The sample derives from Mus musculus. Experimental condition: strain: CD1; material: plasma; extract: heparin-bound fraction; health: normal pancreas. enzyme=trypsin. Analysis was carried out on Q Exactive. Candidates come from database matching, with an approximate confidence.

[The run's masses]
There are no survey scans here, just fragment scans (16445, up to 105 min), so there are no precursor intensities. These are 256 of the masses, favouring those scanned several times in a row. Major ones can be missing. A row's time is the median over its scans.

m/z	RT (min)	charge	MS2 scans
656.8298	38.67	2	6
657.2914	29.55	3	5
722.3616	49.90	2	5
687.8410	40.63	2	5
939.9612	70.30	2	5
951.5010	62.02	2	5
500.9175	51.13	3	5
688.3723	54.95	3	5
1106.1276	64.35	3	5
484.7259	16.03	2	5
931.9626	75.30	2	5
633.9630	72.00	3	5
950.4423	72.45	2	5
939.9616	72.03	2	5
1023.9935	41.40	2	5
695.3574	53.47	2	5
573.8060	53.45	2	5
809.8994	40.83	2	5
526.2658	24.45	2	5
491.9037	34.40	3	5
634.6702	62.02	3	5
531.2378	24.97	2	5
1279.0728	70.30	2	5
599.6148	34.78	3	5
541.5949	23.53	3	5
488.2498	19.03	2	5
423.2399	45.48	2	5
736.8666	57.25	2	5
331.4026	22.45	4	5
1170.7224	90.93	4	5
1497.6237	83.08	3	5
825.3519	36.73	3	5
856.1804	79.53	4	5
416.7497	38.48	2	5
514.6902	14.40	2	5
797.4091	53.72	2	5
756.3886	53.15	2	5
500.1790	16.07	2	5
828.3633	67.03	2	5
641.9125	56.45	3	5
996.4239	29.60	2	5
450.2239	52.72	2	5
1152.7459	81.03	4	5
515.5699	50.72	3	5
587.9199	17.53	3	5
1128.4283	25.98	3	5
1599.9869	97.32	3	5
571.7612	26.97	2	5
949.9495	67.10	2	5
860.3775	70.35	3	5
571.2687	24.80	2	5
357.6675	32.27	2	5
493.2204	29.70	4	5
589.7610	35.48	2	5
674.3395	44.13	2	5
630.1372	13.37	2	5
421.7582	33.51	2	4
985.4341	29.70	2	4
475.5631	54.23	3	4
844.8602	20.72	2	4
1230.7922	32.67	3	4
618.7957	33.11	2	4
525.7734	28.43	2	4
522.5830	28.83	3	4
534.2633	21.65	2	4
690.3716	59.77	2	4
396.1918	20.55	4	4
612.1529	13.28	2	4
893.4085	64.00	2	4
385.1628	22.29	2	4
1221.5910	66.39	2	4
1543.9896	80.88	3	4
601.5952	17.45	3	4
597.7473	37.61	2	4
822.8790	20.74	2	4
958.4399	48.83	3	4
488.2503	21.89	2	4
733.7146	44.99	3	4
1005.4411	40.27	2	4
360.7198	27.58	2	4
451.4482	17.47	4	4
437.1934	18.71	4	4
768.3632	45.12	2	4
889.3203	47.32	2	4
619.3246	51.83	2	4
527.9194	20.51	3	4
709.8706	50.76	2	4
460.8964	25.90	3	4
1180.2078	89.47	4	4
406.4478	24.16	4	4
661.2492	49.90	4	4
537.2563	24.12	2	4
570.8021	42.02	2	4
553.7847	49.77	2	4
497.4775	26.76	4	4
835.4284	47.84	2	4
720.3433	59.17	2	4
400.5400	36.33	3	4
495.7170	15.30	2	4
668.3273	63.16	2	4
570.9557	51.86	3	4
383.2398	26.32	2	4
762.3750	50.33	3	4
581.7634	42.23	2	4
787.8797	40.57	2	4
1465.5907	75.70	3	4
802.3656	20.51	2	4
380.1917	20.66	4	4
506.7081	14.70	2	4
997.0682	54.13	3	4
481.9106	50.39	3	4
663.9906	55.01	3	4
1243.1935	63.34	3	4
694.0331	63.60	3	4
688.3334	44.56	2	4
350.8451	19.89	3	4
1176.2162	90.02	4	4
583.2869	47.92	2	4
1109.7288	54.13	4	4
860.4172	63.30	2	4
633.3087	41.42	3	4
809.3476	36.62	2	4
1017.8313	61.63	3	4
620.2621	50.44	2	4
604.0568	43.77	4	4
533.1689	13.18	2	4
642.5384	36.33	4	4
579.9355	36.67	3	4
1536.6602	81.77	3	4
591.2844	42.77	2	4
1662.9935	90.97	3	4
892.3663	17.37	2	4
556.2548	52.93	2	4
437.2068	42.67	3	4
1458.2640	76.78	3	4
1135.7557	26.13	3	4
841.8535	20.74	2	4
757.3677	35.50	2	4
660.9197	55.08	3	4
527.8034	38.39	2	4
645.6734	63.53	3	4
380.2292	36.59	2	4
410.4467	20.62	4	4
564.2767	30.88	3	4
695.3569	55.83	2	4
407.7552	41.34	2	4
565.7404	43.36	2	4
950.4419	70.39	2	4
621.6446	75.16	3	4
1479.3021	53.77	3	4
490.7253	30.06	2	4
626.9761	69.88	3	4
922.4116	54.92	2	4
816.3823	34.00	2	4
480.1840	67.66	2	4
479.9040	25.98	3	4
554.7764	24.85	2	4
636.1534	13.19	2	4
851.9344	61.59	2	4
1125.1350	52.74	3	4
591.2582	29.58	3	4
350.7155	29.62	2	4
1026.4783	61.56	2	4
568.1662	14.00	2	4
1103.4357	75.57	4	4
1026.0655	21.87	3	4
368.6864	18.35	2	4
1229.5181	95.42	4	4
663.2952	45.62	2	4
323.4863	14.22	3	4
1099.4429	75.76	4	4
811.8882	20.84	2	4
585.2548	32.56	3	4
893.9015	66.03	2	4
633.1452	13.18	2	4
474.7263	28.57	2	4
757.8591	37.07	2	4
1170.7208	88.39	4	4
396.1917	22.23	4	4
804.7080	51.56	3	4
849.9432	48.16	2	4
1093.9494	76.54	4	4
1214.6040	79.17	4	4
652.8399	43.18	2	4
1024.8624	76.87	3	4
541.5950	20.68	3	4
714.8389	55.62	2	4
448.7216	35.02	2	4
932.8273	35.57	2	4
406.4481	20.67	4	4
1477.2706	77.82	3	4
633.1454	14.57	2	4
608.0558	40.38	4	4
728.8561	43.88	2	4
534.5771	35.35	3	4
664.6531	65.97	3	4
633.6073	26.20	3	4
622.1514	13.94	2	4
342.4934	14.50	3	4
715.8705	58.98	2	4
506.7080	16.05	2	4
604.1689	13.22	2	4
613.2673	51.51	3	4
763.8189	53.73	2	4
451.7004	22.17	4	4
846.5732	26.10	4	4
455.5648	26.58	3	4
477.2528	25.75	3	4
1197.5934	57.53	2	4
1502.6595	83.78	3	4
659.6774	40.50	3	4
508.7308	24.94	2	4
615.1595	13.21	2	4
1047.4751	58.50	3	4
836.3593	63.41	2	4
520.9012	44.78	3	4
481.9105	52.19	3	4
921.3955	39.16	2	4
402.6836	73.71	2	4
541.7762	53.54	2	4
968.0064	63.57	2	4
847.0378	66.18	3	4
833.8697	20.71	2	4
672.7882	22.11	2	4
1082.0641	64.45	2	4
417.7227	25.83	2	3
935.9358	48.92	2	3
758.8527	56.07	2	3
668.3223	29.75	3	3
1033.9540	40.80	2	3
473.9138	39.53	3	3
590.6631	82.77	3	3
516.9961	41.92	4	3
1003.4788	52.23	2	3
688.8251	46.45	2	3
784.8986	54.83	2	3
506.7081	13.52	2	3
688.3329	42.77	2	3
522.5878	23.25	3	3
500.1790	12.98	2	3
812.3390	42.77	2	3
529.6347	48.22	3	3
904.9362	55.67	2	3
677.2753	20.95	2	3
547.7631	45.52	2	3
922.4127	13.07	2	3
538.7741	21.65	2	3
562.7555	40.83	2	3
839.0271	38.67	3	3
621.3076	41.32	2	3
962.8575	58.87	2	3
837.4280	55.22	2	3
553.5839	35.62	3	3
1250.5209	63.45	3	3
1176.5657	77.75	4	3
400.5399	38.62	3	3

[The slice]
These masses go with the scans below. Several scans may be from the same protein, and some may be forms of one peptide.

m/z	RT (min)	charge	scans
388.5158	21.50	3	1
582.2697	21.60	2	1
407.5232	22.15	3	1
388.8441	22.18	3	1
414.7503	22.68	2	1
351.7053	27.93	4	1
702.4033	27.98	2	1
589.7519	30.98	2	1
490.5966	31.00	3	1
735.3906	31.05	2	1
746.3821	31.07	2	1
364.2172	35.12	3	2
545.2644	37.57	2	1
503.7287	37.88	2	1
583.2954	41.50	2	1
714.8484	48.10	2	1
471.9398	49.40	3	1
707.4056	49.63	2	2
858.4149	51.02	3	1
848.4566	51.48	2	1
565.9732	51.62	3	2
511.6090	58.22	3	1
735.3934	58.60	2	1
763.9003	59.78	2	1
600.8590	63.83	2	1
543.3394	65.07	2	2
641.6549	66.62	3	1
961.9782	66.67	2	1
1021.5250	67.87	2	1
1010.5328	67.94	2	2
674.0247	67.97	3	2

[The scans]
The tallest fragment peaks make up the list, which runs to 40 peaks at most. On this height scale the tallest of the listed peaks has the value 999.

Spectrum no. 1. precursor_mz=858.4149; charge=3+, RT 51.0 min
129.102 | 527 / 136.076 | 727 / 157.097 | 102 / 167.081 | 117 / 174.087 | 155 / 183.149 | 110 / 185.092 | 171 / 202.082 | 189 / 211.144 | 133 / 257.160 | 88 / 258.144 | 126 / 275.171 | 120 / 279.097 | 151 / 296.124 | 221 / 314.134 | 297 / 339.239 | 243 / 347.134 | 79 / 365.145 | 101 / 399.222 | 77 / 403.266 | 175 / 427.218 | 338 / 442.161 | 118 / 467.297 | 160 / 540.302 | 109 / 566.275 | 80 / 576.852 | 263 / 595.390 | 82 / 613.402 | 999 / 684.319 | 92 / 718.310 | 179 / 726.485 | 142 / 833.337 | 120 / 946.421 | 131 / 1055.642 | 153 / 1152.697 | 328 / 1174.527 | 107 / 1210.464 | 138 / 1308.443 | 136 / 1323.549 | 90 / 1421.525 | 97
Possible sequences: {"NSYSGMKS(+79.97)EEDIPSELIPLKQK": "55%", "NSYS(+79.97)GMKSEEDIPSELIPLKQK": "30%"}
From: Coagulation factor V (F5, O88783)
Fragment matches for the first candidate: 275.17 -> y2; 403.27 -> y3; 613.40 -> y5; 726.49 -> y6; 1055.64 -> y9; 1152.70 -> y10; 576.85 -> y10 2+; 202.08 -> b2; 365.15 -> b3; 1308.44 -> b11; 1421.53 -> b12; 129.10 -> y1-H2O; 257.16 -> y2-H2O; 258.14 -> y2-NH3; 347.13 -> b3-H2O; 1210.46 -> b11-H3PO4; 1323.55 -> b12-H3PO4; 174.09 -> a2; 157.10 -> int PS-CO; 167.08 -> int PS-H2O; 183.15 -> int IP-CO; 185.09 -> int PS; 211.14 -> int IP; 296.12 -> int PSE-H2O; 314.13 -> int PSE; 339.24 -> int PLK; 427.22 -> int IPSE; 467.30 -> int PLKQ; 540.30 -> int PSELI; 136.08 -> immonium Y

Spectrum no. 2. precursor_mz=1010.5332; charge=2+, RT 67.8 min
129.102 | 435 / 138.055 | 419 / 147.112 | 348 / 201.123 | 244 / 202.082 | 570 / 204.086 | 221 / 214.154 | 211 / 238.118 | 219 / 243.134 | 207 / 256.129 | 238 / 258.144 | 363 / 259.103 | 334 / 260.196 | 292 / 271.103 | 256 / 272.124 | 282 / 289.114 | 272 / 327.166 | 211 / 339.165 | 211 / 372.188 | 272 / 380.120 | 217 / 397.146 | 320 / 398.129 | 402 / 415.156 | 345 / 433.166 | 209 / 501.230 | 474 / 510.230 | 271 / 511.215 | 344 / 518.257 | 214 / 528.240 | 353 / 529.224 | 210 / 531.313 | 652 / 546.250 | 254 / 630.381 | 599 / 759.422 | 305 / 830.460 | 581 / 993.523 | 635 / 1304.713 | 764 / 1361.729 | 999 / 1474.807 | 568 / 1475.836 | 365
Possible sequences: {"SSNSGLLGPTLYAEVGDVIK": "99%"}
From: Coagulation factor V (F5, O88783)
Fragment matches: 147.11 -> y1; 260.20 -> y2; 531.31 -> y5; 630.38 -> y6; 759.42 -> y7; 830.46 -> y8; 993.52 -> y9; 1304.71 -> y12; 1361.73 -> y13; 1474.81 -> y14; 289.11 -> b3; 433.17 -> b5; 546.25 -> b6; 129.10 -> y1-H2O; 271.10 -> b3-H2O; 415.16 -> b5-H2O; 528.24 -> b6-H2O; 529.22 -> b6-NH3; 518.26 -> a6; 202.08 -> int SN; 238.12 -> int GPT-H2O; 256.13 -> int GPT; 258.14 -> int SGL; 259.10 -> int NSG; 272.12 -> int VGD; 372.19 -> int NSGL

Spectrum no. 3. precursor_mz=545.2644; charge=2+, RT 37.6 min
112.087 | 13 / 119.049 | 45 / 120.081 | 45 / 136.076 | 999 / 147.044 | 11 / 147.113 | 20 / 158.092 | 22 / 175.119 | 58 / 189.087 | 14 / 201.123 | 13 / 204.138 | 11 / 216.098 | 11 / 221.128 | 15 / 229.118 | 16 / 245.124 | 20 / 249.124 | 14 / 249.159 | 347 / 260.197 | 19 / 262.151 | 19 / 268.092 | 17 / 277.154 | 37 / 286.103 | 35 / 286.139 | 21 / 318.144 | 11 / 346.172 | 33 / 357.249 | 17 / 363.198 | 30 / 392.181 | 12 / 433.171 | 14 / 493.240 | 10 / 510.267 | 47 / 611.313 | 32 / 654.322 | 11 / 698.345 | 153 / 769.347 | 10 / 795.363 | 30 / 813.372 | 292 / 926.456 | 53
Possible sequences: {"YLDSTFTSR": "99%"}
From: Coagulation factor V (F5, O88783)
Fragment matches: 175.12 -> y1; 262.15 -> y2; 363.20 -> y3; 510.27 -> y4; 611.31 -> y5; 698.35 -> y6; 813.37 -> y7; 926.46 -> y8; 277.15 -> b2; 392.18 -> b3; 158.09 -> y1-NH3; 245.12 -> y2-NH3; 346.17 -> y3-NH3; 493.24 -> y4-NH3; 795.36 -> y7-H2O; 249.16 -> a2; 189.09 -> int ST; 201.12 -> int LD-CO; 221.13 -> int TF-CO; 229.12 -> int LD; 249.12 -> int TF; 112.09 -> immonium R-NH3; 120.08 -> immonium F; 136.08 -> immonium Y

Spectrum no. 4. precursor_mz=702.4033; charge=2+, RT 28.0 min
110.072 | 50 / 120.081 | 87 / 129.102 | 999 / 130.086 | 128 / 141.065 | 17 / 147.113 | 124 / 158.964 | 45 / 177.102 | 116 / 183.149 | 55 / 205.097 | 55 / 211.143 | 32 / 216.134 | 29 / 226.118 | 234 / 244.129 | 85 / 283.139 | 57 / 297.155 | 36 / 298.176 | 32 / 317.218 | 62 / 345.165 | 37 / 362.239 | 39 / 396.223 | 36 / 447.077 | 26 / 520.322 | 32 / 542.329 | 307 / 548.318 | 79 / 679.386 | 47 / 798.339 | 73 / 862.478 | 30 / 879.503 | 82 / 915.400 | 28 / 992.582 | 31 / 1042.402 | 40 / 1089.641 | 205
Possible sequences: {"ADKPLSIHPQGIK": "99%"}
From: Coagulation factor V (F5, O88783)
Fragment matches: 147.11 -> y1; 317.22 -> y3; 542.33 -> y5; 679.39 -> y6; 879.50 -> y8; 992.58 -> y9; 1089.64 -> y10; 862.48 -> b8; 129.10 -> y1-H2O; 130.09 -> y1-NH3; 297.16 -> b3-H2O; 283.14 -> int PQG; 298.18 -> int PLS; 396.22 -> int PQGI; 548.32 -> int PLSIH; 110.07 -> immonium H

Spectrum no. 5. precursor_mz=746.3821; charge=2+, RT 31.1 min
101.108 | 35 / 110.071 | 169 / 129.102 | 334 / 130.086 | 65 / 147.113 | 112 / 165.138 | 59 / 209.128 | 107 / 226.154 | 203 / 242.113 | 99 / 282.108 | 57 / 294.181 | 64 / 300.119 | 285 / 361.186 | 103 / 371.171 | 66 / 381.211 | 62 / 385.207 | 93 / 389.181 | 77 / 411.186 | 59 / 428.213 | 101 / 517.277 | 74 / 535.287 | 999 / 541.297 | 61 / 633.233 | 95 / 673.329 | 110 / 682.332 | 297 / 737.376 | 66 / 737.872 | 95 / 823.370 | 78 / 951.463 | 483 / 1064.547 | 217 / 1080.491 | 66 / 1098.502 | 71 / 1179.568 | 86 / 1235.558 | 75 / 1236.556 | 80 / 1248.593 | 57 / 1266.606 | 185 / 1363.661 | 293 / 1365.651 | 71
Possible sequences: no confident match

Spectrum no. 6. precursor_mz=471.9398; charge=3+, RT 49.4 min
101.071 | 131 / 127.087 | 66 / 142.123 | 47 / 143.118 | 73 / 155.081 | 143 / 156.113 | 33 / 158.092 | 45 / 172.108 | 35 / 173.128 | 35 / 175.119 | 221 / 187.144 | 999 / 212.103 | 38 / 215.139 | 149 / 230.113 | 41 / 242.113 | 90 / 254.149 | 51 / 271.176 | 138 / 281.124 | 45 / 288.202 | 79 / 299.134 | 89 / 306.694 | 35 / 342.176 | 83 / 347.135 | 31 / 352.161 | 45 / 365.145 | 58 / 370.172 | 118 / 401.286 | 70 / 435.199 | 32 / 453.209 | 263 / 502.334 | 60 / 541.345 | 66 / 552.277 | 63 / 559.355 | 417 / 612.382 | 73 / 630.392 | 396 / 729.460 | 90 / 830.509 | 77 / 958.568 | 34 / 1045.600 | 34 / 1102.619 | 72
Possible sequences: {"TLPGSGATVAGTLLR": "99%"}
From: Coagulation factor V (F5, O88783)
Fragment matches: 175.12 -> y1; 288.20 -> y2; 401.29 -> y3; 502.33 -> y4; 559.36 -> y5; 630.39 -> y6; 729.46 -> y7; 830.51 -> y8; 958.57 -> y10; 1045.60 -> y11; 1102.62 -> y12; 215.14 -> b2; 158.09 -> y1-NH3; 271.18 -> y2-NH3; 541.35 -> y5-H2O; 612.38 -> y6-H2O; 306.69 -> y6-H2O 2+; 187.14 -> a2; 127.09 -> int PG-CO; 155.08 -> int PG; 212.10 -> int GAT-H2O; 230.11 -> int GAT; 242.11 -> int PGS; 299.13 -> int PGSG; 370.17 -> int PGSGA

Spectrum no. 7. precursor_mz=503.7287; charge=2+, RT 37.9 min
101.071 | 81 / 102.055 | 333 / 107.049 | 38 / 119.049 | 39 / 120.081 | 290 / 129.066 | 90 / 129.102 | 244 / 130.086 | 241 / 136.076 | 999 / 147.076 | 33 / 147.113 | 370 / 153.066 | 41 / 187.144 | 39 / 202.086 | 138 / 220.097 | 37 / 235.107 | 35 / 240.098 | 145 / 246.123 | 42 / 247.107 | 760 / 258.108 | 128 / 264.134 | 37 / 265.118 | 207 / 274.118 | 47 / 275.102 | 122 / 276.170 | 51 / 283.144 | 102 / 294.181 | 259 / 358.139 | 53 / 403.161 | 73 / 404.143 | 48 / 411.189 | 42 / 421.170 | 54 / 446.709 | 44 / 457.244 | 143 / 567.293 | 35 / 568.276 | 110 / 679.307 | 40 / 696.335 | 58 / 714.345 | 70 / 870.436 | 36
Possible sequences: {"EYEQYFK": "90%"}
From: Coagulation factor V (F5, O88783)
Fragment matches: 147.11 -> y1; 294.18 -> y2; 457.24 -> y3; 714.35 -> y5; 129.10 -> y1-H2O; 130.09 -> y1-NH3; 276.17 -> y2-H2O; 567.29 -> y4-H2O; 568.28 -> y4-NH3; 696.34 -> y5-H2O; 275.10 -> b2-H2O; 404.14 -> b3-H2O; 102.06 -> a1; 265.12 -> a2; 240.10 -> int EQ-H2O; 258.11 -> int EQ; 403.16 -> int YEQ-H2O; 421.17 -> int YEQ; 101.07 -> immonium Q; 120.08 -> immonium F; 136.08 -> immonium Y

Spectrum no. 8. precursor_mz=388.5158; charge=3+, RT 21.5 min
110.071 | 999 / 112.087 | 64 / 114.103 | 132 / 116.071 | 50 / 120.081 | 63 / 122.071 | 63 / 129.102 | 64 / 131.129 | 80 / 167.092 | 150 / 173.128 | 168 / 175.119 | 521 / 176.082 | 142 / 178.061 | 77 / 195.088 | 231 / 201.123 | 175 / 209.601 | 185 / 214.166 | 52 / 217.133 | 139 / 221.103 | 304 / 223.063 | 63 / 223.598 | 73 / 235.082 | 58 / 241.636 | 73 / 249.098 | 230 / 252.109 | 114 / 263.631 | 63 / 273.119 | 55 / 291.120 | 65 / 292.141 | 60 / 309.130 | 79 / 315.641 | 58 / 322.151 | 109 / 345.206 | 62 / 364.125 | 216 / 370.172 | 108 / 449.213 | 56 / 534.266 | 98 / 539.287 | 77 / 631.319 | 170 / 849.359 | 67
Possible sequences: {"GHNHSPFPDR": "99%"}
From: Coagulation factor V (F5, O88783)
Fragment matches: 175.12 -> y1; 534.27 -> y4; 631.32 -> y5; 195.09 -> b2; 309.13 -> b3; 223.60 -> b4 2+; 315.64 -> b6 2+; 273.12 -> y2-NH3; 370.17 -> y3-NH3; 291.12 -> b3-H2O; 167.09 -> a2; 252.11 -> int HN; 322.15 -> int HSP; 110.07 -> immonium H; 112.09 -> immonium R-NH3; 120.08 -> immonium F

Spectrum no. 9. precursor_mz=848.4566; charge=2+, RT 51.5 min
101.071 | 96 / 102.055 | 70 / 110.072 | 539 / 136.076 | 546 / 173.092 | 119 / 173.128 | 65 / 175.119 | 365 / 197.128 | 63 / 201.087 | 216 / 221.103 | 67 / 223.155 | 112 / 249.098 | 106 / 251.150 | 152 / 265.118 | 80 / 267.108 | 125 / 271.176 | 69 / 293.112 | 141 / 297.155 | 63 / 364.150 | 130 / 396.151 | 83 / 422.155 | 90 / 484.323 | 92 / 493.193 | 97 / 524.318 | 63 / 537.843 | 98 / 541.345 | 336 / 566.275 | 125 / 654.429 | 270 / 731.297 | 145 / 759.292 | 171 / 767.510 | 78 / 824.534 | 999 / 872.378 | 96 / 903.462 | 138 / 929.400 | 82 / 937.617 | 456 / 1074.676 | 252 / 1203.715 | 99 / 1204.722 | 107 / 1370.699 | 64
Possible sequences: {"AEYEEHLGILGPVIR": "99%"}
From: Coagulation factor V (F5, O88783)
Fragment matches: 175.12 -> y1; 484.32 -> y4; 541.35 -> y5; 654.43 -> y6; 767.51 -> y7; 824.53 -> y8; 937.62 -> y9; 1074.68 -> y10; 537.84 -> y10 2+; 1203.72 -> y11; 201.09 -> b2; 364.15 -> b3; 493.19 -> b4; 759.29 -> b6; 872.38 -> b7; 929.40 -> b8; 271.18 -> y2-NH3; 524.32 -> y5-NH3; 173.09 -> a2; 731.30 -> a6; 197.13 -> int PV; 223.16 -> int HL-CO; 249.10 -> int EH-H2O; 251.15 -> int HL; 265.12 -> int EY-CO; 267.11 -> int EH; 293.11 -> int EY; 396.15 -> int EEH; 422.16 -> int EYE; 102.06 -> immonium E; 110.07 -> immonium H; 136.08 -> immonium Y; 1204.72 -> y11 isotope

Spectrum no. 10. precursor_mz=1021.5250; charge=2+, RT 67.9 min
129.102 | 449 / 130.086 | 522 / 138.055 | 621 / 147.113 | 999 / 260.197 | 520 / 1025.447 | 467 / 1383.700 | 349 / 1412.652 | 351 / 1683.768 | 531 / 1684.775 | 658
Possible sequences: {"SSNSGLLGPTLYAEVGDVIK + a sodium ion in place of a proton (+21.982 Da) (site open)": "25%"}
From: Coagulation factor V (F5, O88783), if the peptide is right
Fragment matches: 147.11 -> y1; 260.20 -> y2; 1383.70 -> y13; 1412.65 -> b14; 1683.77 -> b17; 129.10 -> y1-H2O; 130.09 -> y1-NH3; 1684.78 -> b17 isotope

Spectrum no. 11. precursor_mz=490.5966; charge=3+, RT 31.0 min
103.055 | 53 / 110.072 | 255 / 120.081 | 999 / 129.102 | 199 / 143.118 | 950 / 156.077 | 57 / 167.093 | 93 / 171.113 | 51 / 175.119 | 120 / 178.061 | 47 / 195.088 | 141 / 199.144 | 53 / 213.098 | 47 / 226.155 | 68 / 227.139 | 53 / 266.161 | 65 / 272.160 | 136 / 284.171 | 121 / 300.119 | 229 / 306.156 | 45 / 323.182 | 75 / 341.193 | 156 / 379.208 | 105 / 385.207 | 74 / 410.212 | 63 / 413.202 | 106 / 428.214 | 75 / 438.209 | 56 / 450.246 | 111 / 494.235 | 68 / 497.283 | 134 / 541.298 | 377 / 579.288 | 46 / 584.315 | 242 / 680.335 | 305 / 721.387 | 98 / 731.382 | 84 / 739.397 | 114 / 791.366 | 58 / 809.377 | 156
Possible sequences: {"KPSDLPTFSGVGHK": "99%"}
From: Coagulation factor V (F5, O88783)
Fragment matches: 284.17 -> y2; 341.19 -> y3; 497.28 -> y5; 584.32 -> y6; 731.38 -> y7; 226.16 -> b2; 428.21 -> b4; 541.30 -> b5; 739.40 -> b7; 129.10 -> y1-H2O; 266.16 -> y2-H2O; 323.18 -> y3-H2O; 721.39 -> b7-H2O; 167.09 -> int GH-CO; 195.09 -> int GH; 300.12 -> int PSD; 413.20 -> int PSDL; 110.07 -> immonium H; 120.08 -> immonium F

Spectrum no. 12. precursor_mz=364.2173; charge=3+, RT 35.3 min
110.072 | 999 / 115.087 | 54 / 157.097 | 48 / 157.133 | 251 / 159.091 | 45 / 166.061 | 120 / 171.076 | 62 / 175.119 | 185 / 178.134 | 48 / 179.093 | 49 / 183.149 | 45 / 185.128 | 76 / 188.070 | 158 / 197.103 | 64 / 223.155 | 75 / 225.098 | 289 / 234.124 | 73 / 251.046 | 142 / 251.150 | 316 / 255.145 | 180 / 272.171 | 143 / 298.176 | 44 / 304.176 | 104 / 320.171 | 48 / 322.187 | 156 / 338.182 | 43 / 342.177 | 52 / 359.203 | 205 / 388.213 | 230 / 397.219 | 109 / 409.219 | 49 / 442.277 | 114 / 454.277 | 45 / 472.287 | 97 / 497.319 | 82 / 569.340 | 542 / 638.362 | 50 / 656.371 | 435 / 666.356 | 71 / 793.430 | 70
Possible sequences: {"LALHSPLSPR": "99%"}
From: Coagulation factor V (F5, O88783)
Fragment matches: 175.12 -> y1; 272.17 -> y2; 359.20 -> y3; 472.29 -> y4; 569.34 -> y5; 656.37 -> y6; 793.43 -> y7; 397.22 -> y7 2+; 185.13 -> b2; 255.15 -> y2-NH3; 342.18 -> y3-NH3; 454.28 -> y4-H2O; 638.36 -> y6-H2O; 388.21 -> y7-H2O 2+; 157.13 -> a2; 197.10 -> int HS-CO; 223.16 -> int LH-CO; 225.10 -> int HS; 251.15 -> int LH; 298.18 -> int SPL; 320.17 -> int LHS-H2O; 322.19 -> int ALH; 338.18 -> int LHS; 409.22 -> int ALHS; 110.07 -> immonium H

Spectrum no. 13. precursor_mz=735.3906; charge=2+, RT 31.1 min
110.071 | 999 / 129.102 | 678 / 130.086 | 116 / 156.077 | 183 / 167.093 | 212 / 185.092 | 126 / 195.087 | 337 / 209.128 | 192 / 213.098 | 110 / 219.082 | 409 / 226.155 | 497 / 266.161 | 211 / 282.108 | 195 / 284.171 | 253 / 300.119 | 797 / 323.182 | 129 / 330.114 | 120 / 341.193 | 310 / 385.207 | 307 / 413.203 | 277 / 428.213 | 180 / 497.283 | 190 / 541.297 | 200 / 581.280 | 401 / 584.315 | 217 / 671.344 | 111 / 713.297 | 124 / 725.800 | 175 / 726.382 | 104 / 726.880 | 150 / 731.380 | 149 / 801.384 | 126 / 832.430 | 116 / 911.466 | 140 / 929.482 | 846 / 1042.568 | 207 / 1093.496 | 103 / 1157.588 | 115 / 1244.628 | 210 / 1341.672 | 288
Same neutral mass as scan 11, at another charge and at about the same time. Shared peaks include scan 11's b2, b4, b5, y2, y3, y5, y6 and y7.
Possible sequences: {"KPSDLPTFSGVGHK": "99%"}
From: Coagulation factor V (F5, O88783)
Fragment matches: 284.17 -> y2; 341.19 -> y3; 497.28 -> y5; 584.32 -> y6; 731.38 -> y7; 832.43 -> y8; 929.48 -> y9; 1042.57 -> y10; 1157.59 -> y11; 1244.63 -> y12; 1341.67 -> y13; 671.34 -> y13 2+; 226.16 -> b2; 428.21 -> b4; 541.30 -> b5; 129.10 -> y1-H2O; 130.09 -> y1-NH3; 266.16 -> y2-H2O; 323.18 -> y3-H2O; 911.47 -> y9-H2O; 209.13 -> b2-NH3; 726.38 -> parent-H2O 2+; 726.88 -> parent-NH3 2+; 167.09 -> int GH-CO; 185.09 -> int PS; 195.09 -> int GH; 282.11 -> int PSD-H2O; 300.12 -> int PSD; 413.20 -> int PSDL; 110.07 -> immonium H

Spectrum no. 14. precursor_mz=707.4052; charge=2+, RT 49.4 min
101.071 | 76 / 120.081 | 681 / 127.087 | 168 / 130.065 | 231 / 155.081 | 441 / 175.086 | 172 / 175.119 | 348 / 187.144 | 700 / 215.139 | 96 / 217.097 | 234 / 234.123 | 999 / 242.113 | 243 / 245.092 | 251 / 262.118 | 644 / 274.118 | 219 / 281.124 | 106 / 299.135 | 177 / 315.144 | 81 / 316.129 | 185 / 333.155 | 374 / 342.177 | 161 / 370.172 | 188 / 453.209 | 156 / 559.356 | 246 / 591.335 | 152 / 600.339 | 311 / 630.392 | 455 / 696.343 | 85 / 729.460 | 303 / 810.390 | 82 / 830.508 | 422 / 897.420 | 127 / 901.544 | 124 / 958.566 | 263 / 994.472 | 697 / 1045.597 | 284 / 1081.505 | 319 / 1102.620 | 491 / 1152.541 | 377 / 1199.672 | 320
Same neutral mass as scan 6, at another charge and at about the same time. Shared peaks include that scan's y1, y5, y6, y7, y8, y10, y11 and y12.
Possible sequences: {"TLPGSGATVAGTLLR": "99%"}
From: Coagulation factor V (F5, O88783)
Fragment matches: 175.12 -> y1; 559.36 -> y5; 630.39 -> y6; 729.46 -> y7; 830.51 -> y8; 901.54 -> y9; 958.57 -> y10; 1045.60 -> y11; 1102.62 -> y12; 1199.67 -> y13; 600.34 -> y13 2+; 215.14 -> b2; 591.34 -> y13-H2O 2+; 187.14 -> a2; 242.11 -> int PGS; 299.14 -> int PGSG; 370.17 -> int PGSGA

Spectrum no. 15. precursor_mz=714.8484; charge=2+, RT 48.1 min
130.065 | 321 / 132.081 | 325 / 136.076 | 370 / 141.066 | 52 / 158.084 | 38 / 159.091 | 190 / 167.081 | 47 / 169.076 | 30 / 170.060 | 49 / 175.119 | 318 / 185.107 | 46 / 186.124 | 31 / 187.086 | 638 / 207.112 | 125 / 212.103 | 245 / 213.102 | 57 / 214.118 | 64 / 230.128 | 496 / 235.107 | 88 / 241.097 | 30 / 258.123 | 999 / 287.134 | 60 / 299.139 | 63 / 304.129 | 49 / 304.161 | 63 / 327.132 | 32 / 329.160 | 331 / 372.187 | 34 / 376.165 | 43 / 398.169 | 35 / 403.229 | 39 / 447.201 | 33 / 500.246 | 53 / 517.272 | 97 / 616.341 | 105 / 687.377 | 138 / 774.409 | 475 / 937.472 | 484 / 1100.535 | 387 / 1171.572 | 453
Possible sequences: {"AWAYYSAVNVER": "95%"}
From: Coagulation factor V (F5, O88783)
Fragment matches: 175.12 -> y1; 304.16 -> y2; 403.23 -> y3; 517.27 -> y4; 616.34 -> y5; 687.38 -> y6; 774.41 -> y7; 937.47 -> y8; 1100.54 -> y9; 1171.57 -> y10; 258.12 -> b2; 329.16 -> b3; 287.13 -> y2-NH3; 500.25 -> y4-NH3; 230.13 -> a2; 186.12 -> int VN-CO; 207.11 -> int AY-CO; 214.12 -> int VN; 235.11 -> int AY; 299.14 -> int YY-CO; 327.13 -> int YY; 372.19 -> int SAVN; 398.17 -> int AYY; 136.08 -> immonium Y; 159.09 -> immonium W

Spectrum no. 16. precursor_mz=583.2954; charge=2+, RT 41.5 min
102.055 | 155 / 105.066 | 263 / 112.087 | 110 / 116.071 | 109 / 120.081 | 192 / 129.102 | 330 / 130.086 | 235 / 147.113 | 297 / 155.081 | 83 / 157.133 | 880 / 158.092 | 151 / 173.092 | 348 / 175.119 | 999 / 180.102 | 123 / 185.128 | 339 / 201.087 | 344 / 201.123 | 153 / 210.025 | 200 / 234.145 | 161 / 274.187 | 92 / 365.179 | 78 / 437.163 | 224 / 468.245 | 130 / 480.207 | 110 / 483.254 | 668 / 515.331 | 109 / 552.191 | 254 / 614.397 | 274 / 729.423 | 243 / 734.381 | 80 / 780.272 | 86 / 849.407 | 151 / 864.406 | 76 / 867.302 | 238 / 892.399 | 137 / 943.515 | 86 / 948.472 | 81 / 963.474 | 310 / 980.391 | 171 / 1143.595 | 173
Possible sequences: {"AEVDDVIQVR and a sodium ion in place of a proton (+21.982 Da), position not fixed by the fragments": "90%"}
From: Coagulation factor V (F5, O88783)
Fragment matches: 175.12 -> y1; 274.19 -> y2; 515.33 -> y4; 614.40 -> y5; 729.42 -> y6; 943.52 -> y8; 437.16 -> b4; 552.19 -> b5; 892.40 -> b8; 158.09 -> y1-NH3; 864.41 -> a8; 112.09 -> immonium R-NH3

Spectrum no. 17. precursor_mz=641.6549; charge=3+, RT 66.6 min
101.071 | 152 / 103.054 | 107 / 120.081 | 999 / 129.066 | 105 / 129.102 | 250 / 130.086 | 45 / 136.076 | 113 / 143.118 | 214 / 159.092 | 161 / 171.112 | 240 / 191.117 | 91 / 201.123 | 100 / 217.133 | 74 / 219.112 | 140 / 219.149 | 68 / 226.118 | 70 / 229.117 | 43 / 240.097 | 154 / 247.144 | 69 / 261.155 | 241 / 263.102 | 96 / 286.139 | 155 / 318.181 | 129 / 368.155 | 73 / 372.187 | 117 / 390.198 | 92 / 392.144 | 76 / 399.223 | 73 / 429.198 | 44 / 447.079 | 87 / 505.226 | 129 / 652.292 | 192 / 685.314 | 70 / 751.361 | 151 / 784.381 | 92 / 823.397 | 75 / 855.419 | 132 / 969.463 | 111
Possible sequences: {"VADIEQQAVFAVFDENK": "99%"}
From: Coagulation factor V (F5, O88783)
Fragment matches: 261.16 -> y2; 390.20 -> y3; 505.23 -> y4; 652.29 -> y5; 751.36 -> y6; 969.46 -> y8; 171.11 -> b2; 286.14 -> b3; 399.22 -> b4; 784.38 -> b7; 855.42 -> b8; 129.10 -> y1-H2O; 130.09 -> y1-NH3; 372.19 -> y3-H2O; 143.12 -> a2; 191.12 -> int FA-CO; 201.12 -> int DI-CO; 219.11 -> int FA; 219.15 -> int VF-CO; 229.12 -> int DI; 247.14 -> int VF; 263.10 -> int FD; 318.18 -> int AVF; 392.14 -> int FDE; 429.20 -> int ADIE; 101.07 -> immonium Q; 120.08 -> immonium F

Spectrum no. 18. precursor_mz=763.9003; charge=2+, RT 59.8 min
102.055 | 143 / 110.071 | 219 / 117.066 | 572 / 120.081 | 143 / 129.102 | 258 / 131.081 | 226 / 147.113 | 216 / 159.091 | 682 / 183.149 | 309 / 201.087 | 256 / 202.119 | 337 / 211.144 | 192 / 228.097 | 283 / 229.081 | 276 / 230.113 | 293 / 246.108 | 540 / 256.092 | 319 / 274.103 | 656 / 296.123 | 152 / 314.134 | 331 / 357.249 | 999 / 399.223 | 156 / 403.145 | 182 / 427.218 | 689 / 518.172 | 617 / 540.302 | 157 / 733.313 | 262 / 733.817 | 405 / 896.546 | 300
Possible sequences: {"(+57.02)-SEEDIPSELIPLK": "70%"}
From: Coagulation factor V (F5, O88783), if the peptide is right
Fragment matches: 147.11 -> y1; 357.25 -> y3; 896.55 -> y8; 274.10 -> b2; 403.15 -> b3; 518.17 -> b4; 129.10 -> y1-H2O; 256.09 -> b2-H2O; 117.07 -> a1; 246.11 -> a2; 183.15 -> int IP-CO; 211.14 -> int IP; 296.12 -> int PSE-H2O; 314.13 -> int PSE; 427.22 -> int IPSE; 540.30 -> int PSELI; 102.06 -> immonium E

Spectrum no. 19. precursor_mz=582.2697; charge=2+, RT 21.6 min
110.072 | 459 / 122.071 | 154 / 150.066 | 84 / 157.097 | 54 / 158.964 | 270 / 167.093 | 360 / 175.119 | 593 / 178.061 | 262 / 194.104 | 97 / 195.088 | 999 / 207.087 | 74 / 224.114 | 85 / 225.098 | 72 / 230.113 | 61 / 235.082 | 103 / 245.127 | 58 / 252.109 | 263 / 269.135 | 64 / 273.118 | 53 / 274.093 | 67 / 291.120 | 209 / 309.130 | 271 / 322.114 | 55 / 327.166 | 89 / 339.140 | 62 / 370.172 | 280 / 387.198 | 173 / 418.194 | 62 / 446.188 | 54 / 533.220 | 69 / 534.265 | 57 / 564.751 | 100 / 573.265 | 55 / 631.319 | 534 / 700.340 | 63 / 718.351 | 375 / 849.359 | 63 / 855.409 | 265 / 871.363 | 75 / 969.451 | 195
Same neutral mass as scan 8, in a different charge state and at about the same time. Shared peaks include that scan's b2, b3, y1, y4 and y5.
Possible sequences: {"GHNHSPFPDR": "99%"}
From: Coagulation factor V (F5, O88783)
Fragment matches: 175.12 -> y1; 387.20 -> y3; 534.27 -> y4; 631.32 -> y5; 718.35 -> y6; 855.41 -> y7; 969.45 -> y8; 195.09 -> b2; 309.13 -> b3; 446.19 -> b4; 533.22 -> b5; 273.12 -> y2-NH3; 370.17 -> y3-NH3; 700.34 -> y6-H2O; 291.12 -> b3-H2O; 167.09 -> a2; 418.19 -> a4; 573.27 -> parent-H2O 2+; 207.09 -> int HS-H2O; 224.11 -> int HN-CO; 225.10 -> int HS; 245.13 -> int PF; 252.11 -> int HN; 339.14 -> int NHS; 110.07 -> immonium H

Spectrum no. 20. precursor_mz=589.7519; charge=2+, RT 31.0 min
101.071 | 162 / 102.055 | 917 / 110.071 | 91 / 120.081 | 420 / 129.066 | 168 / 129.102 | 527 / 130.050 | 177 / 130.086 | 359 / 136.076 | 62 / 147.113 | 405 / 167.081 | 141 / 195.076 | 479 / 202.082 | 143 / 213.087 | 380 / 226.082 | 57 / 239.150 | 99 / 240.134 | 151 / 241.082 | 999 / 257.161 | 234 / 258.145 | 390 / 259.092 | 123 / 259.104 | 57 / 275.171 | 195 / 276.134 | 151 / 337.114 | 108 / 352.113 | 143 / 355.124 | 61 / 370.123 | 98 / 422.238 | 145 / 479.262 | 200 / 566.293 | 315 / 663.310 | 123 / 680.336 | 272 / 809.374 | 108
Possible sequences: {"(-17.03)-QEEENSGFQK": "99%"}
From: Coagulation factor V (F5, O88783)
Fragment matches: 147.11 -> y1; 275.17 -> y2; 422.24 -> y3; 479.26 -> y4; 566.29 -> y5; 680.34 -> y6; 809.37 -> y7; 241.08 -> b2; 370.12 -> b3; 129.10 -> y1-H2O; 130.09 -> y1-NH3; 257.16 -> y2-H2O; 258.15 -> y2-NH3; 663.31 -> y6-NH3; 352.11 -> b3-H2O; 213.09 -> a2; 202.08 -> int NS; 259.09 -> int EE; 259.10 -> int NSG; 276.13 -> int FQ; 101.07 -> immonium Q; 102.06 -> immonium E; 120.08 -> immonium F

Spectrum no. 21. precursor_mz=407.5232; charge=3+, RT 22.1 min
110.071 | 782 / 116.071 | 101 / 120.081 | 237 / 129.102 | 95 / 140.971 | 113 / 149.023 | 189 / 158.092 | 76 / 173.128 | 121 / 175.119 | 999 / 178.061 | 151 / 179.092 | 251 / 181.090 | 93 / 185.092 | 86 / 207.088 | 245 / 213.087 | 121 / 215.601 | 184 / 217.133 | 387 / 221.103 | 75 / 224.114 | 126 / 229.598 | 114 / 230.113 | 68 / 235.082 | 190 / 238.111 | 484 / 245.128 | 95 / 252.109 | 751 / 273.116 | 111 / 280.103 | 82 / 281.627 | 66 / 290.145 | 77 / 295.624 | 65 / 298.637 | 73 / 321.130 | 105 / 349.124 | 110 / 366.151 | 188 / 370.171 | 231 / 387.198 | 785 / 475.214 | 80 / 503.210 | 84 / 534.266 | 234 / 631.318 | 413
Against scan 8, the neutral mass is about 57.02 Da heavier. Recurring here: scan 8's y1, y4 and y5. Shifted by that mass: scan 8's b2 to 252.11, b3 to 366.15.
Possible sequences: {"(+57.02)-GHNHSPFPDR": "55%", "GH(+57.02)NHSPFPDR": "20%"}
From: Coagulation factor V (F5, O88783), if the peptide is right
Fragment matches for the first candidate: 175.12 -> y1; 290.15 -> y2; 387.20 -> y3; 534.27 -> y4; 631.32 -> y5; 252.11 -> b2; 366.15 -> b3; 503.21 -> b4; 295.62 -> b5 2+; 158.09 -> y1-NH3; 273.12 -> y2-NH3; 370.17 -> y3-NH3; 349.12 -> b3-NH3; 224.11 -> a2; 475.21 -> a4; 185.09 -> int SP; 213.09 -> int PD; 217.13 -> int PF-CO; 245.13 -> int PF; 110.07 -> immonium H; 120.08 -> immonium F

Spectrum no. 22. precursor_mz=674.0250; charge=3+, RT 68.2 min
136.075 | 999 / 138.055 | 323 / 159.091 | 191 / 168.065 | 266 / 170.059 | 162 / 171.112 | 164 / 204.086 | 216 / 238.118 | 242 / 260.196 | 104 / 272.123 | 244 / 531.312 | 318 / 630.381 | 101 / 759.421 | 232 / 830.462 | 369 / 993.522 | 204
The same neutral mass as scan 2, in a different charge state and at about the same time. Recurring here: scan 2's y2, y5, y6, y7, y8 and y9.
Possible sequences: {"SSNSGLLGPTLYAEVGDVIK": "90%"}
From: Coagulation factor V (F5, O88783)
Fragment matches: 260.20 -> y2; 531.31 -> y5; 630.38 -> y6; 759.42 -> y7; 830.46 -> y8; 993.52 -> y9; 171.11 -> int GL; 272.12 -> int VGD; 136.08 -> immonium Y

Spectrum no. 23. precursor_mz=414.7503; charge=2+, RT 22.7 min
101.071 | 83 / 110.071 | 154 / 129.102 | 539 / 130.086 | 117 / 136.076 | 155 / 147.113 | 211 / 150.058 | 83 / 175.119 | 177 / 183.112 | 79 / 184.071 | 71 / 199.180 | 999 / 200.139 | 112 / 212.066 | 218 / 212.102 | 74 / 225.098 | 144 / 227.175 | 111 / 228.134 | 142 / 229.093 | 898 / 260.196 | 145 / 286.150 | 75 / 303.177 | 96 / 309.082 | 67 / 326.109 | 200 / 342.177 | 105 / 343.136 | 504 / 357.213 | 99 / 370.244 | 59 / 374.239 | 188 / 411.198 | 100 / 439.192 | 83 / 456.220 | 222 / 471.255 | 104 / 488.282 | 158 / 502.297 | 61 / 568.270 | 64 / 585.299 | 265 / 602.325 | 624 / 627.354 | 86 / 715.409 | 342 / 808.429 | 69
Possible sequences: {"IINNNLK": "98%"}
From: Coagulation factor V (F5, O88783)
Fragment matches: 147.11 -> y1; 260.20 -> y2; 374.24 -> y3; 488.28 -> y4; 602.33 -> y5; 715.41 -> y6; 227.18 -> b2; 129.10 -> y1-H2O; 130.09 -> y1-NH3; 357.21 -> y3-NH3; 471.26 -> y4-NH3; 585.30 -> y5-NH3; 199.18 -> a2; 200.14 -> int IN-CO; 228.13 -> int IN; 229.09 -> int NN; 342.18 -> int INN; 343.14 -> int NNN; 456.22 -> int INNN

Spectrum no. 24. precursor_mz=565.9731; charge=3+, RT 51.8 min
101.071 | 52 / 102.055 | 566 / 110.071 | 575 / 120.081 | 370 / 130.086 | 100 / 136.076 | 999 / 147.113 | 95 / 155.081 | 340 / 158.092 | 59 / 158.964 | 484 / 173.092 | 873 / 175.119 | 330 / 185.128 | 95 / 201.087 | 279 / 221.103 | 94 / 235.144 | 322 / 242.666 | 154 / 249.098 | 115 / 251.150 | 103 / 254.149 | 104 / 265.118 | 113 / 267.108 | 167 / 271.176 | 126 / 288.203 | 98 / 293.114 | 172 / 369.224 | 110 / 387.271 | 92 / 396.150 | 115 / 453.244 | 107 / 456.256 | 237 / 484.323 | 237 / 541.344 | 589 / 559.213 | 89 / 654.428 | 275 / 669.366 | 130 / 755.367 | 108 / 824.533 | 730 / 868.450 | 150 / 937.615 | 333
Same neutral mass as scan 9, at another charge and at about the same time. The peaks in common include that scan's b2, y1, y4, y5, y6, y8 and y9.
Possible sequences: {"AEYEEHLGILGPVIR": "99%"}
From: Coagulation factor V (F5, O88783)
Fragment matches: 175.12 -> y1; 288.20 -> y2; 387.27 -> y3; 484.32 -> y4; 242.67 -> y4 2+; 541.34 -> y5; 271.18 -> y5 2+; 654.43 -> y6; 824.53 -> y8; 937.62 -> y9; 201.09 -> b2; 158.09 -> y1-NH3; 173.09 -> a2; 155.08 -> int GP; 249.10 -> int EH-H2O; 251.15 -> int HL; 254.15 -> int GPV; 265.12 -> int EY-CO; 267.11 -> int EH; 293.11 -> int EY; 396.15 -> int EEH; 559.21 -> int YEEH; 102.06 -> immonium E; 110.07 -> immonium H; 136.08 -> immonium Y

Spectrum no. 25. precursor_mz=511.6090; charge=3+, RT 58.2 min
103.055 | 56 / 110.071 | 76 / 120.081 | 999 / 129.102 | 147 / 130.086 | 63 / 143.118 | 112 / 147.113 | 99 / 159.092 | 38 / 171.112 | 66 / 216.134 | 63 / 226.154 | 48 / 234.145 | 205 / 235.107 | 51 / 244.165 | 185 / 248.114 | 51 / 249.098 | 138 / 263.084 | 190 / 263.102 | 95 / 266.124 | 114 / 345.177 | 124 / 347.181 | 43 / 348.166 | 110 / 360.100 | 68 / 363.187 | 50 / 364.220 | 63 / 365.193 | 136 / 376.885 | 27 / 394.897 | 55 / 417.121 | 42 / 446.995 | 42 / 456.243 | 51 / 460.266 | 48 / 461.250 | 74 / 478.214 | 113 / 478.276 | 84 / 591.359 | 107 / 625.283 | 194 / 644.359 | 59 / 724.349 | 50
Possible sequences: {"QHVLLFAVFDESK": "99%"}
From: Coagulation factor V (F5, O88783)
Fragment matches: 147.11 -> y1; 234.15 -> y2; 363.19 -> y3; 478.21 -> y4; 625.28 -> y5; 724.35 -> y6; 266.12 -> b2; 365.19 -> b3; 478.28 -> b4; 591.36 -> b5; 129.10 -> y1-H2O; 130.09 -> y1-NH3; 216.13 -> y2-H2O; 345.18 -> y3-H2O; 248.11 -> b2-H2O; 249.10 -> b2-NH3; 347.18 -> b3-H2O; 348.17 -> b3-NH3; 460.27 -> b4-H2O; 461.25 -> b4-NH3; 143.12 -> int AV-CO; 171.11 -> int AV; 235.11 -> int FD-CO; 263.10 -> int FD; 110.07 -> immonium H; 120.08 -> immonium F

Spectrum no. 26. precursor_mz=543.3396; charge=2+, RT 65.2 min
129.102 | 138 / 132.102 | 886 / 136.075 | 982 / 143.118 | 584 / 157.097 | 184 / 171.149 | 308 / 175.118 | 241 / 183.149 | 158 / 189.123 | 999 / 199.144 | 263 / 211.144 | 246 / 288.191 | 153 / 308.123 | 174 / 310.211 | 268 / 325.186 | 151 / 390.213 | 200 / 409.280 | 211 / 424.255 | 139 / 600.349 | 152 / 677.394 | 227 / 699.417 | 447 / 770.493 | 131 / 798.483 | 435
Possible sequences: {"KFNPLVVVGL": "99%"}
From: Coagulation factor V (F5, O88783)
Fragment matches: 132.10 -> y1; 189.12 -> y2; 288.19 -> y3; 390.21 -> b3; 600.35 -> b5; 699.42 -> b6; 798.48 -> b7; 770.49 -> a7; 129.10 -> int VG-CO; 157.10 -> int VG; 171.15 -> int VV-CO; 183.15 -> int PL-CO; 199.14 -> int VV; 211.14 -> int PL; 310.21 -> int PLV; 325.19 -> int NPL; 409.28 -> int PLVV; 424.26 -> int NPLV

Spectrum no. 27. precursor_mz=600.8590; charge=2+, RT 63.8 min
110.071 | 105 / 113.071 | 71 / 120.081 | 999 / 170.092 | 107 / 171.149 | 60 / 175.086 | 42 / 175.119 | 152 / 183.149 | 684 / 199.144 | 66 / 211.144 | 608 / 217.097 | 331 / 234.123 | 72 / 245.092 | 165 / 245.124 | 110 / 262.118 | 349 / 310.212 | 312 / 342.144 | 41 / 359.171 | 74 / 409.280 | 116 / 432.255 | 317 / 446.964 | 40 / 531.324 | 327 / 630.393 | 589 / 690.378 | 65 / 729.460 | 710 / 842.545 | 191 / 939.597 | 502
Possible sequences: {"FNPLVVVGLSR": "99%"}
From: Coagulation factor V (F5, O88783)
Fragment matches: 175.12 -> y1; 432.26 -> y4; 531.32 -> y5; 630.39 -> y6; 729.46 -> y7; 842.55 -> y8; 939.60 -> y9; 262.12 -> b2; 359.17 -> b3; 245.12 -> y2-NH3; 245.09 -> b2-NH3; 342.14 -> b3-NH3; 234.12 -> a2; 171.15 -> int VV-CO; 183.15 -> int PL-CO; 199.14 -> int VV; 211.14 -> int PL; 310.21 -> int PLV; 409.28 -> int PLVV; 120.08 -> immonium F

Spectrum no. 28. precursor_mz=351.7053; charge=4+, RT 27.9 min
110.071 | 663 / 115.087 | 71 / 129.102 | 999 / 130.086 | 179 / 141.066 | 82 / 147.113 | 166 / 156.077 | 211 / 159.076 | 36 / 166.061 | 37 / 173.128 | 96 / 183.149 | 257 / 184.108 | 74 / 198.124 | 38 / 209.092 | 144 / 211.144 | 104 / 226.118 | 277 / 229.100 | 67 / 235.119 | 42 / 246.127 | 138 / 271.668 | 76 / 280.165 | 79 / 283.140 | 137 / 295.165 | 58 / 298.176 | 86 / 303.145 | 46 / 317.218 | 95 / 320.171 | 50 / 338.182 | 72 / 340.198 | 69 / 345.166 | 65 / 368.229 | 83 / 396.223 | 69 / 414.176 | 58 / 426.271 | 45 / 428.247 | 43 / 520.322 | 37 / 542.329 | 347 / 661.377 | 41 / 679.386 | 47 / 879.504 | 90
The same neutral mass as scan 4, in a different charge state and at about the same time. Shared peaks include that scan's y1, y3, y5, y6 and y8.
Possible sequences: {"ADKPLSIHPQGIK": "90%"}
From: Coagulation factor V (F5, O88783)
Fragment matches: 147.11 -> y1; 317.22 -> y3; 542.33 -> y5; 271.67 -> y5 2+; 679.39 -> y6; 340.20 -> y6 2+; 879.50 -> y8; 129.10 -> y1-H2O; 130.09 -> y1-NH3; 428.25 -> y4-NH3; 159.08 -> a2; 280.17 -> int PLS-H2O; 283.14 -> int PQG; 298.18 -> int PLS; 320.17 -> int SIH-H2O; 338.18 -> int SIH; 396.22 -> int PQGI; 426.27 -> int KPLS; 110.07 -> immonium H

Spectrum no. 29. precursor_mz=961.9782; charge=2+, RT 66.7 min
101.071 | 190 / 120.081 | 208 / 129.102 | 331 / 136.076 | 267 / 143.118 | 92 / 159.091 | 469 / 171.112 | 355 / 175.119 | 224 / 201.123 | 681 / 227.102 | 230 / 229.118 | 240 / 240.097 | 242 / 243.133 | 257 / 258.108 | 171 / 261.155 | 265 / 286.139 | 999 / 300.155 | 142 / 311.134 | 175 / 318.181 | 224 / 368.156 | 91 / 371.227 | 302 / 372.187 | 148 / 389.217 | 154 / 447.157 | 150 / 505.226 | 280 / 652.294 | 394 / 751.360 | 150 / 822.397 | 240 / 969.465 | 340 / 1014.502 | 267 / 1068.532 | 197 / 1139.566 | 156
Same neutral mass as scan 17, at another charge and at about the same time. Shared peaks include that scan's b2, b3, y2, y4, y5, y6 and y8.
Possible sequences: {"VADIEQQAVFAVFDENK": "99%"}
From: Coagulation factor V (F5, O88783)
Fragment matches: 261.16 -> y2; 505.23 -> y4; 652.29 -> y5; 751.36 -> y6; 822.40 -> y7; 969.47 -> y8; 1068.53 -> y9; 1139.57 -> y10; 171.11 -> b2; 286.14 -> b3; 129.10 -> y1-H2O; 372.19 -> y3-H2O; 143.12 -> a2; 201.12 -> int DI-CO; 229.12 -> int DI; 240.10 -> int EQ-H2O; 243.13 -> int IE; 258.11 -> int EQ; 300.16 -> int ADI; 318.18 -> int AVF; 389.22 -> int AVFA; 101.07 -> immonium Q; 120.08 -> immonium F

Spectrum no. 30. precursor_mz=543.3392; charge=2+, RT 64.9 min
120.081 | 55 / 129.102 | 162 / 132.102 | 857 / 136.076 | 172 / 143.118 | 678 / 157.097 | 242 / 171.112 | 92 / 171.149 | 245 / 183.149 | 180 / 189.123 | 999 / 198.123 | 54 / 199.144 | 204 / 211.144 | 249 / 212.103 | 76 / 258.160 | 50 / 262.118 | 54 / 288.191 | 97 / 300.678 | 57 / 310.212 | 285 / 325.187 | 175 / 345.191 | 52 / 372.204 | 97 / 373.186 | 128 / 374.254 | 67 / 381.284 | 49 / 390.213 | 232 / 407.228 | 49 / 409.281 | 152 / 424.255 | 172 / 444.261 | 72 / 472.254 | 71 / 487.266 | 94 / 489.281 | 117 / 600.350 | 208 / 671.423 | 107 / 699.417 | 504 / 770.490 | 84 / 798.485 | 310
The same precursor as scan 26 and at about the same time. Shared peaks include that scan's b3, b5, b6, b7, y1, y2 and y3.
Possible sequences: {"KFNPLVVVGL": "99%"}
From: Coagulation factor V (F5, O88783)
Fragment matches: 132.10 -> y1; 189.12 -> y2; 288.19 -> y3; 390.21 -> b3; 487.27 -> b4; 600.35 -> b5; 300.68 -> b5 2+; 699.42 -> b6; 798.49 -> b7; 171.11 -> y2-H2O; 258.16 -> b2-H2O; 372.20 -> b3-H2O; 373.19 -> b3-NH3; 671.42 -> a6; 770.49 -> a7; 129.10 -> int VG-CO; 157.10 -> int VG; 171.15 -> int VV-CO; 183.15 -> int PL-CO; 199.14 -> int VV; 211.14 -> int PL; 212.10 -> int NP; 262.12 -> int FN; 310.21 -> int PLV; 325.19 -> int NPL; 409.28 -> int PLVV; 424.26 -> int NPLV; 472.25 -> int FNPL; 120.08 -> immonium F

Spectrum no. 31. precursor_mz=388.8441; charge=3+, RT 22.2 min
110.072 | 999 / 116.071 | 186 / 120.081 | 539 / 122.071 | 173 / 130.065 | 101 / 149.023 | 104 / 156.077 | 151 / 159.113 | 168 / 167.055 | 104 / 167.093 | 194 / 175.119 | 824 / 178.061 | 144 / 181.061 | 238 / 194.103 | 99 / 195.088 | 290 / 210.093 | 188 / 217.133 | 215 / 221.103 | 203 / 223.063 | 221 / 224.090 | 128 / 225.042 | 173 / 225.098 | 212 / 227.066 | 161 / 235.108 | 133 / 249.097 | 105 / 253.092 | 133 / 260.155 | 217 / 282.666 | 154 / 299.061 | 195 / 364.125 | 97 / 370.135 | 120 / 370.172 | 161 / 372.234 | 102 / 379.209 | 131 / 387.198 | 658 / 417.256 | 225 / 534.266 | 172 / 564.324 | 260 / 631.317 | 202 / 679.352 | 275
Relative to scan 8, this peptide measures about 0.98 Da heavier. The peaks in common include scan 8's b2, y1, y4 and y5. Moved by the same mass, divided by the ion's charge: scan 8's b4 2+ to 224.09.
Possible sequences: {"GHN(+0.98)HSPFPDR": "95%"}
From: Coagulation factor V (F5, O88783)
Fragment matches: 175.12 -> y1; 387.20 -> y3; 194.10 -> y3 2+; 534.27 -> y4; 631.32 -> y5; 195.09 -> b2; 224.09 -> b4 2+; 370.17 -> y3-NH3; 167.09 -> a2; 225.10 -> int HS; 253.09 -> int HN(+0.98); 110.07 -> immonium H; 120.08 -> immonium F

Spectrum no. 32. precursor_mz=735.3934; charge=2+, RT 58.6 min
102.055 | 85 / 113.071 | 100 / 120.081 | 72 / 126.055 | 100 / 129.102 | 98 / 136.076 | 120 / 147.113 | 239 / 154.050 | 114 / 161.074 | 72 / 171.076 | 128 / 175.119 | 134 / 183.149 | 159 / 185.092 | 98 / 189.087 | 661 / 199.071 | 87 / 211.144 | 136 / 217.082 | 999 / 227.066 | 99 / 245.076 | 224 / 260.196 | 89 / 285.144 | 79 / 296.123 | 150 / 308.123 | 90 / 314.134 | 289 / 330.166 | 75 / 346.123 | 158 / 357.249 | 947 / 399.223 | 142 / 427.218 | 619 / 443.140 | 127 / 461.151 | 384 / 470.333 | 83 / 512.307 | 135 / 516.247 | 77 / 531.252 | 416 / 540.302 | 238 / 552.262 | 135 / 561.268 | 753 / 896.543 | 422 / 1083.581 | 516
Possible sequences: {"SEEDIPSELIPLK": "99%"}
From: Coagulation factor V (F5, O88783)
Fragment matches: 147.11 -> y1; 260.20 -> y2; 357.25 -> y3; 470.33 -> y4; 896.54 -> y8; 217.08 -> b2; 346.12 -> b3; 461.15 -> b4; 129.10 -> y1-H2O; 199.07 -> b2-H2O; 443.14 -> b4-H2O; 189.09 -> a2; 183.15 -> int IP-CO; 185.09 -> int PS; 211.14 -> int IP; 227.07 -> int ED-H2O; 245.08 -> int ED; 296.12 -> int PSE-H2O; 314.13 -> int PSE; 330.17 -> int SEL; 427.22 -> int IPSE; 540.30 -> int PSELI; 102.06 -> immonium E

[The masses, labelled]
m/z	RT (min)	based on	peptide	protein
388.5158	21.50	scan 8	GHNHSPFPDR	F5
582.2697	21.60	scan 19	GHNHSPFPDR	F5
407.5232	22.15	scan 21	(+57.02)-GHNHSPFPDR (uncertain)	F5, if the peptide is right
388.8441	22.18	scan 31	GHN(+0.98)HSPFPDR	F5
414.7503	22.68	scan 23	IINNNLK	F5
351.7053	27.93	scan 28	ADKPLSIHPQGIK	F5
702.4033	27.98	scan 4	ADKPLSIHPQGIK	F5
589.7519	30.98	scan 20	(-17.03)-QEEENSGFQK	F5
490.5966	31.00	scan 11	KPSDLPTFSGVGHK	F5
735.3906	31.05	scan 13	KPSDLPTFSGVGHK	F5
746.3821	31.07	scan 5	unknown	-
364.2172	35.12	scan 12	LALHSPLSPR	F5
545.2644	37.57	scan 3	YLDSTFTSR	F5
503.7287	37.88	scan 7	EYEQYFK	F5
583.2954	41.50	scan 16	AEVDDVIQVR with a sodium ion in place of a proton (+21.982 Da) (unlocalised)	F5
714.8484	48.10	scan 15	AWAYYSAVNVER	F5
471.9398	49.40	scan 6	TLPGSGATVAGTLLR	F5
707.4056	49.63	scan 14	TLPGSGATVAGTLLR	F5
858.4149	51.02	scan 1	NSYSGMKS(+79.97)EEDIPSELIPLKQK (site uncertain)	F5
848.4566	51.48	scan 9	AEYEEHLGILGPVIR	F5
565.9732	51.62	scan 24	AEYEEHLGILGPVIR	F5
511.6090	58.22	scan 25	QHVLLFAVFDESK	F5
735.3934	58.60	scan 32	SEEDIPSELIPLK	F5
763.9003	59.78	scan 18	(+57.02)-SEEDIPSELIPLK (uncertain)	F5, if the peptide is right
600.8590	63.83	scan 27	FNPLVVVGLSR	F5
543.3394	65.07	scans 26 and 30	KFNPLVVVGL	F5
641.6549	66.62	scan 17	VADIEQQAVFAVFDENK	F5
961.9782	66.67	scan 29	VADIEQQAVFAVFDENK	F5
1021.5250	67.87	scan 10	SSNSGLLGPTLYAEVGDVIK + a sodium ion in place of a proton (+21.982 Da) (site open) (only a guess)	F5, if the peptide is right
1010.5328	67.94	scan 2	SSNSGLLGPTLYAEVGDVIK	F5
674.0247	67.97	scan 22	SSNSGLLGPTLYAEVGDVIK	F5

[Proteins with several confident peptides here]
- Scans 1, 2, 3, 4, 6, 7, 8, 9, 11, 12, 13, 14, 15, 16, 17, 19, 20, 22, 23, 24, 25, 26, 27, 28, 29, 30, 31 and 32: 19 peptides of Coagulation factor V (F5, O88783). These scans cover residues 67-73, 79-98, 105-117, 209-221, 537-553, 783-789, 794-808, 896-917, 976-989, 995-1004, 1020-1029, 1036-1045, 1466-1477, 1583-1591, 1595-1619 and 1687-1698 of its 2183 residues. Scans 10, 18 and 21 may belong here too.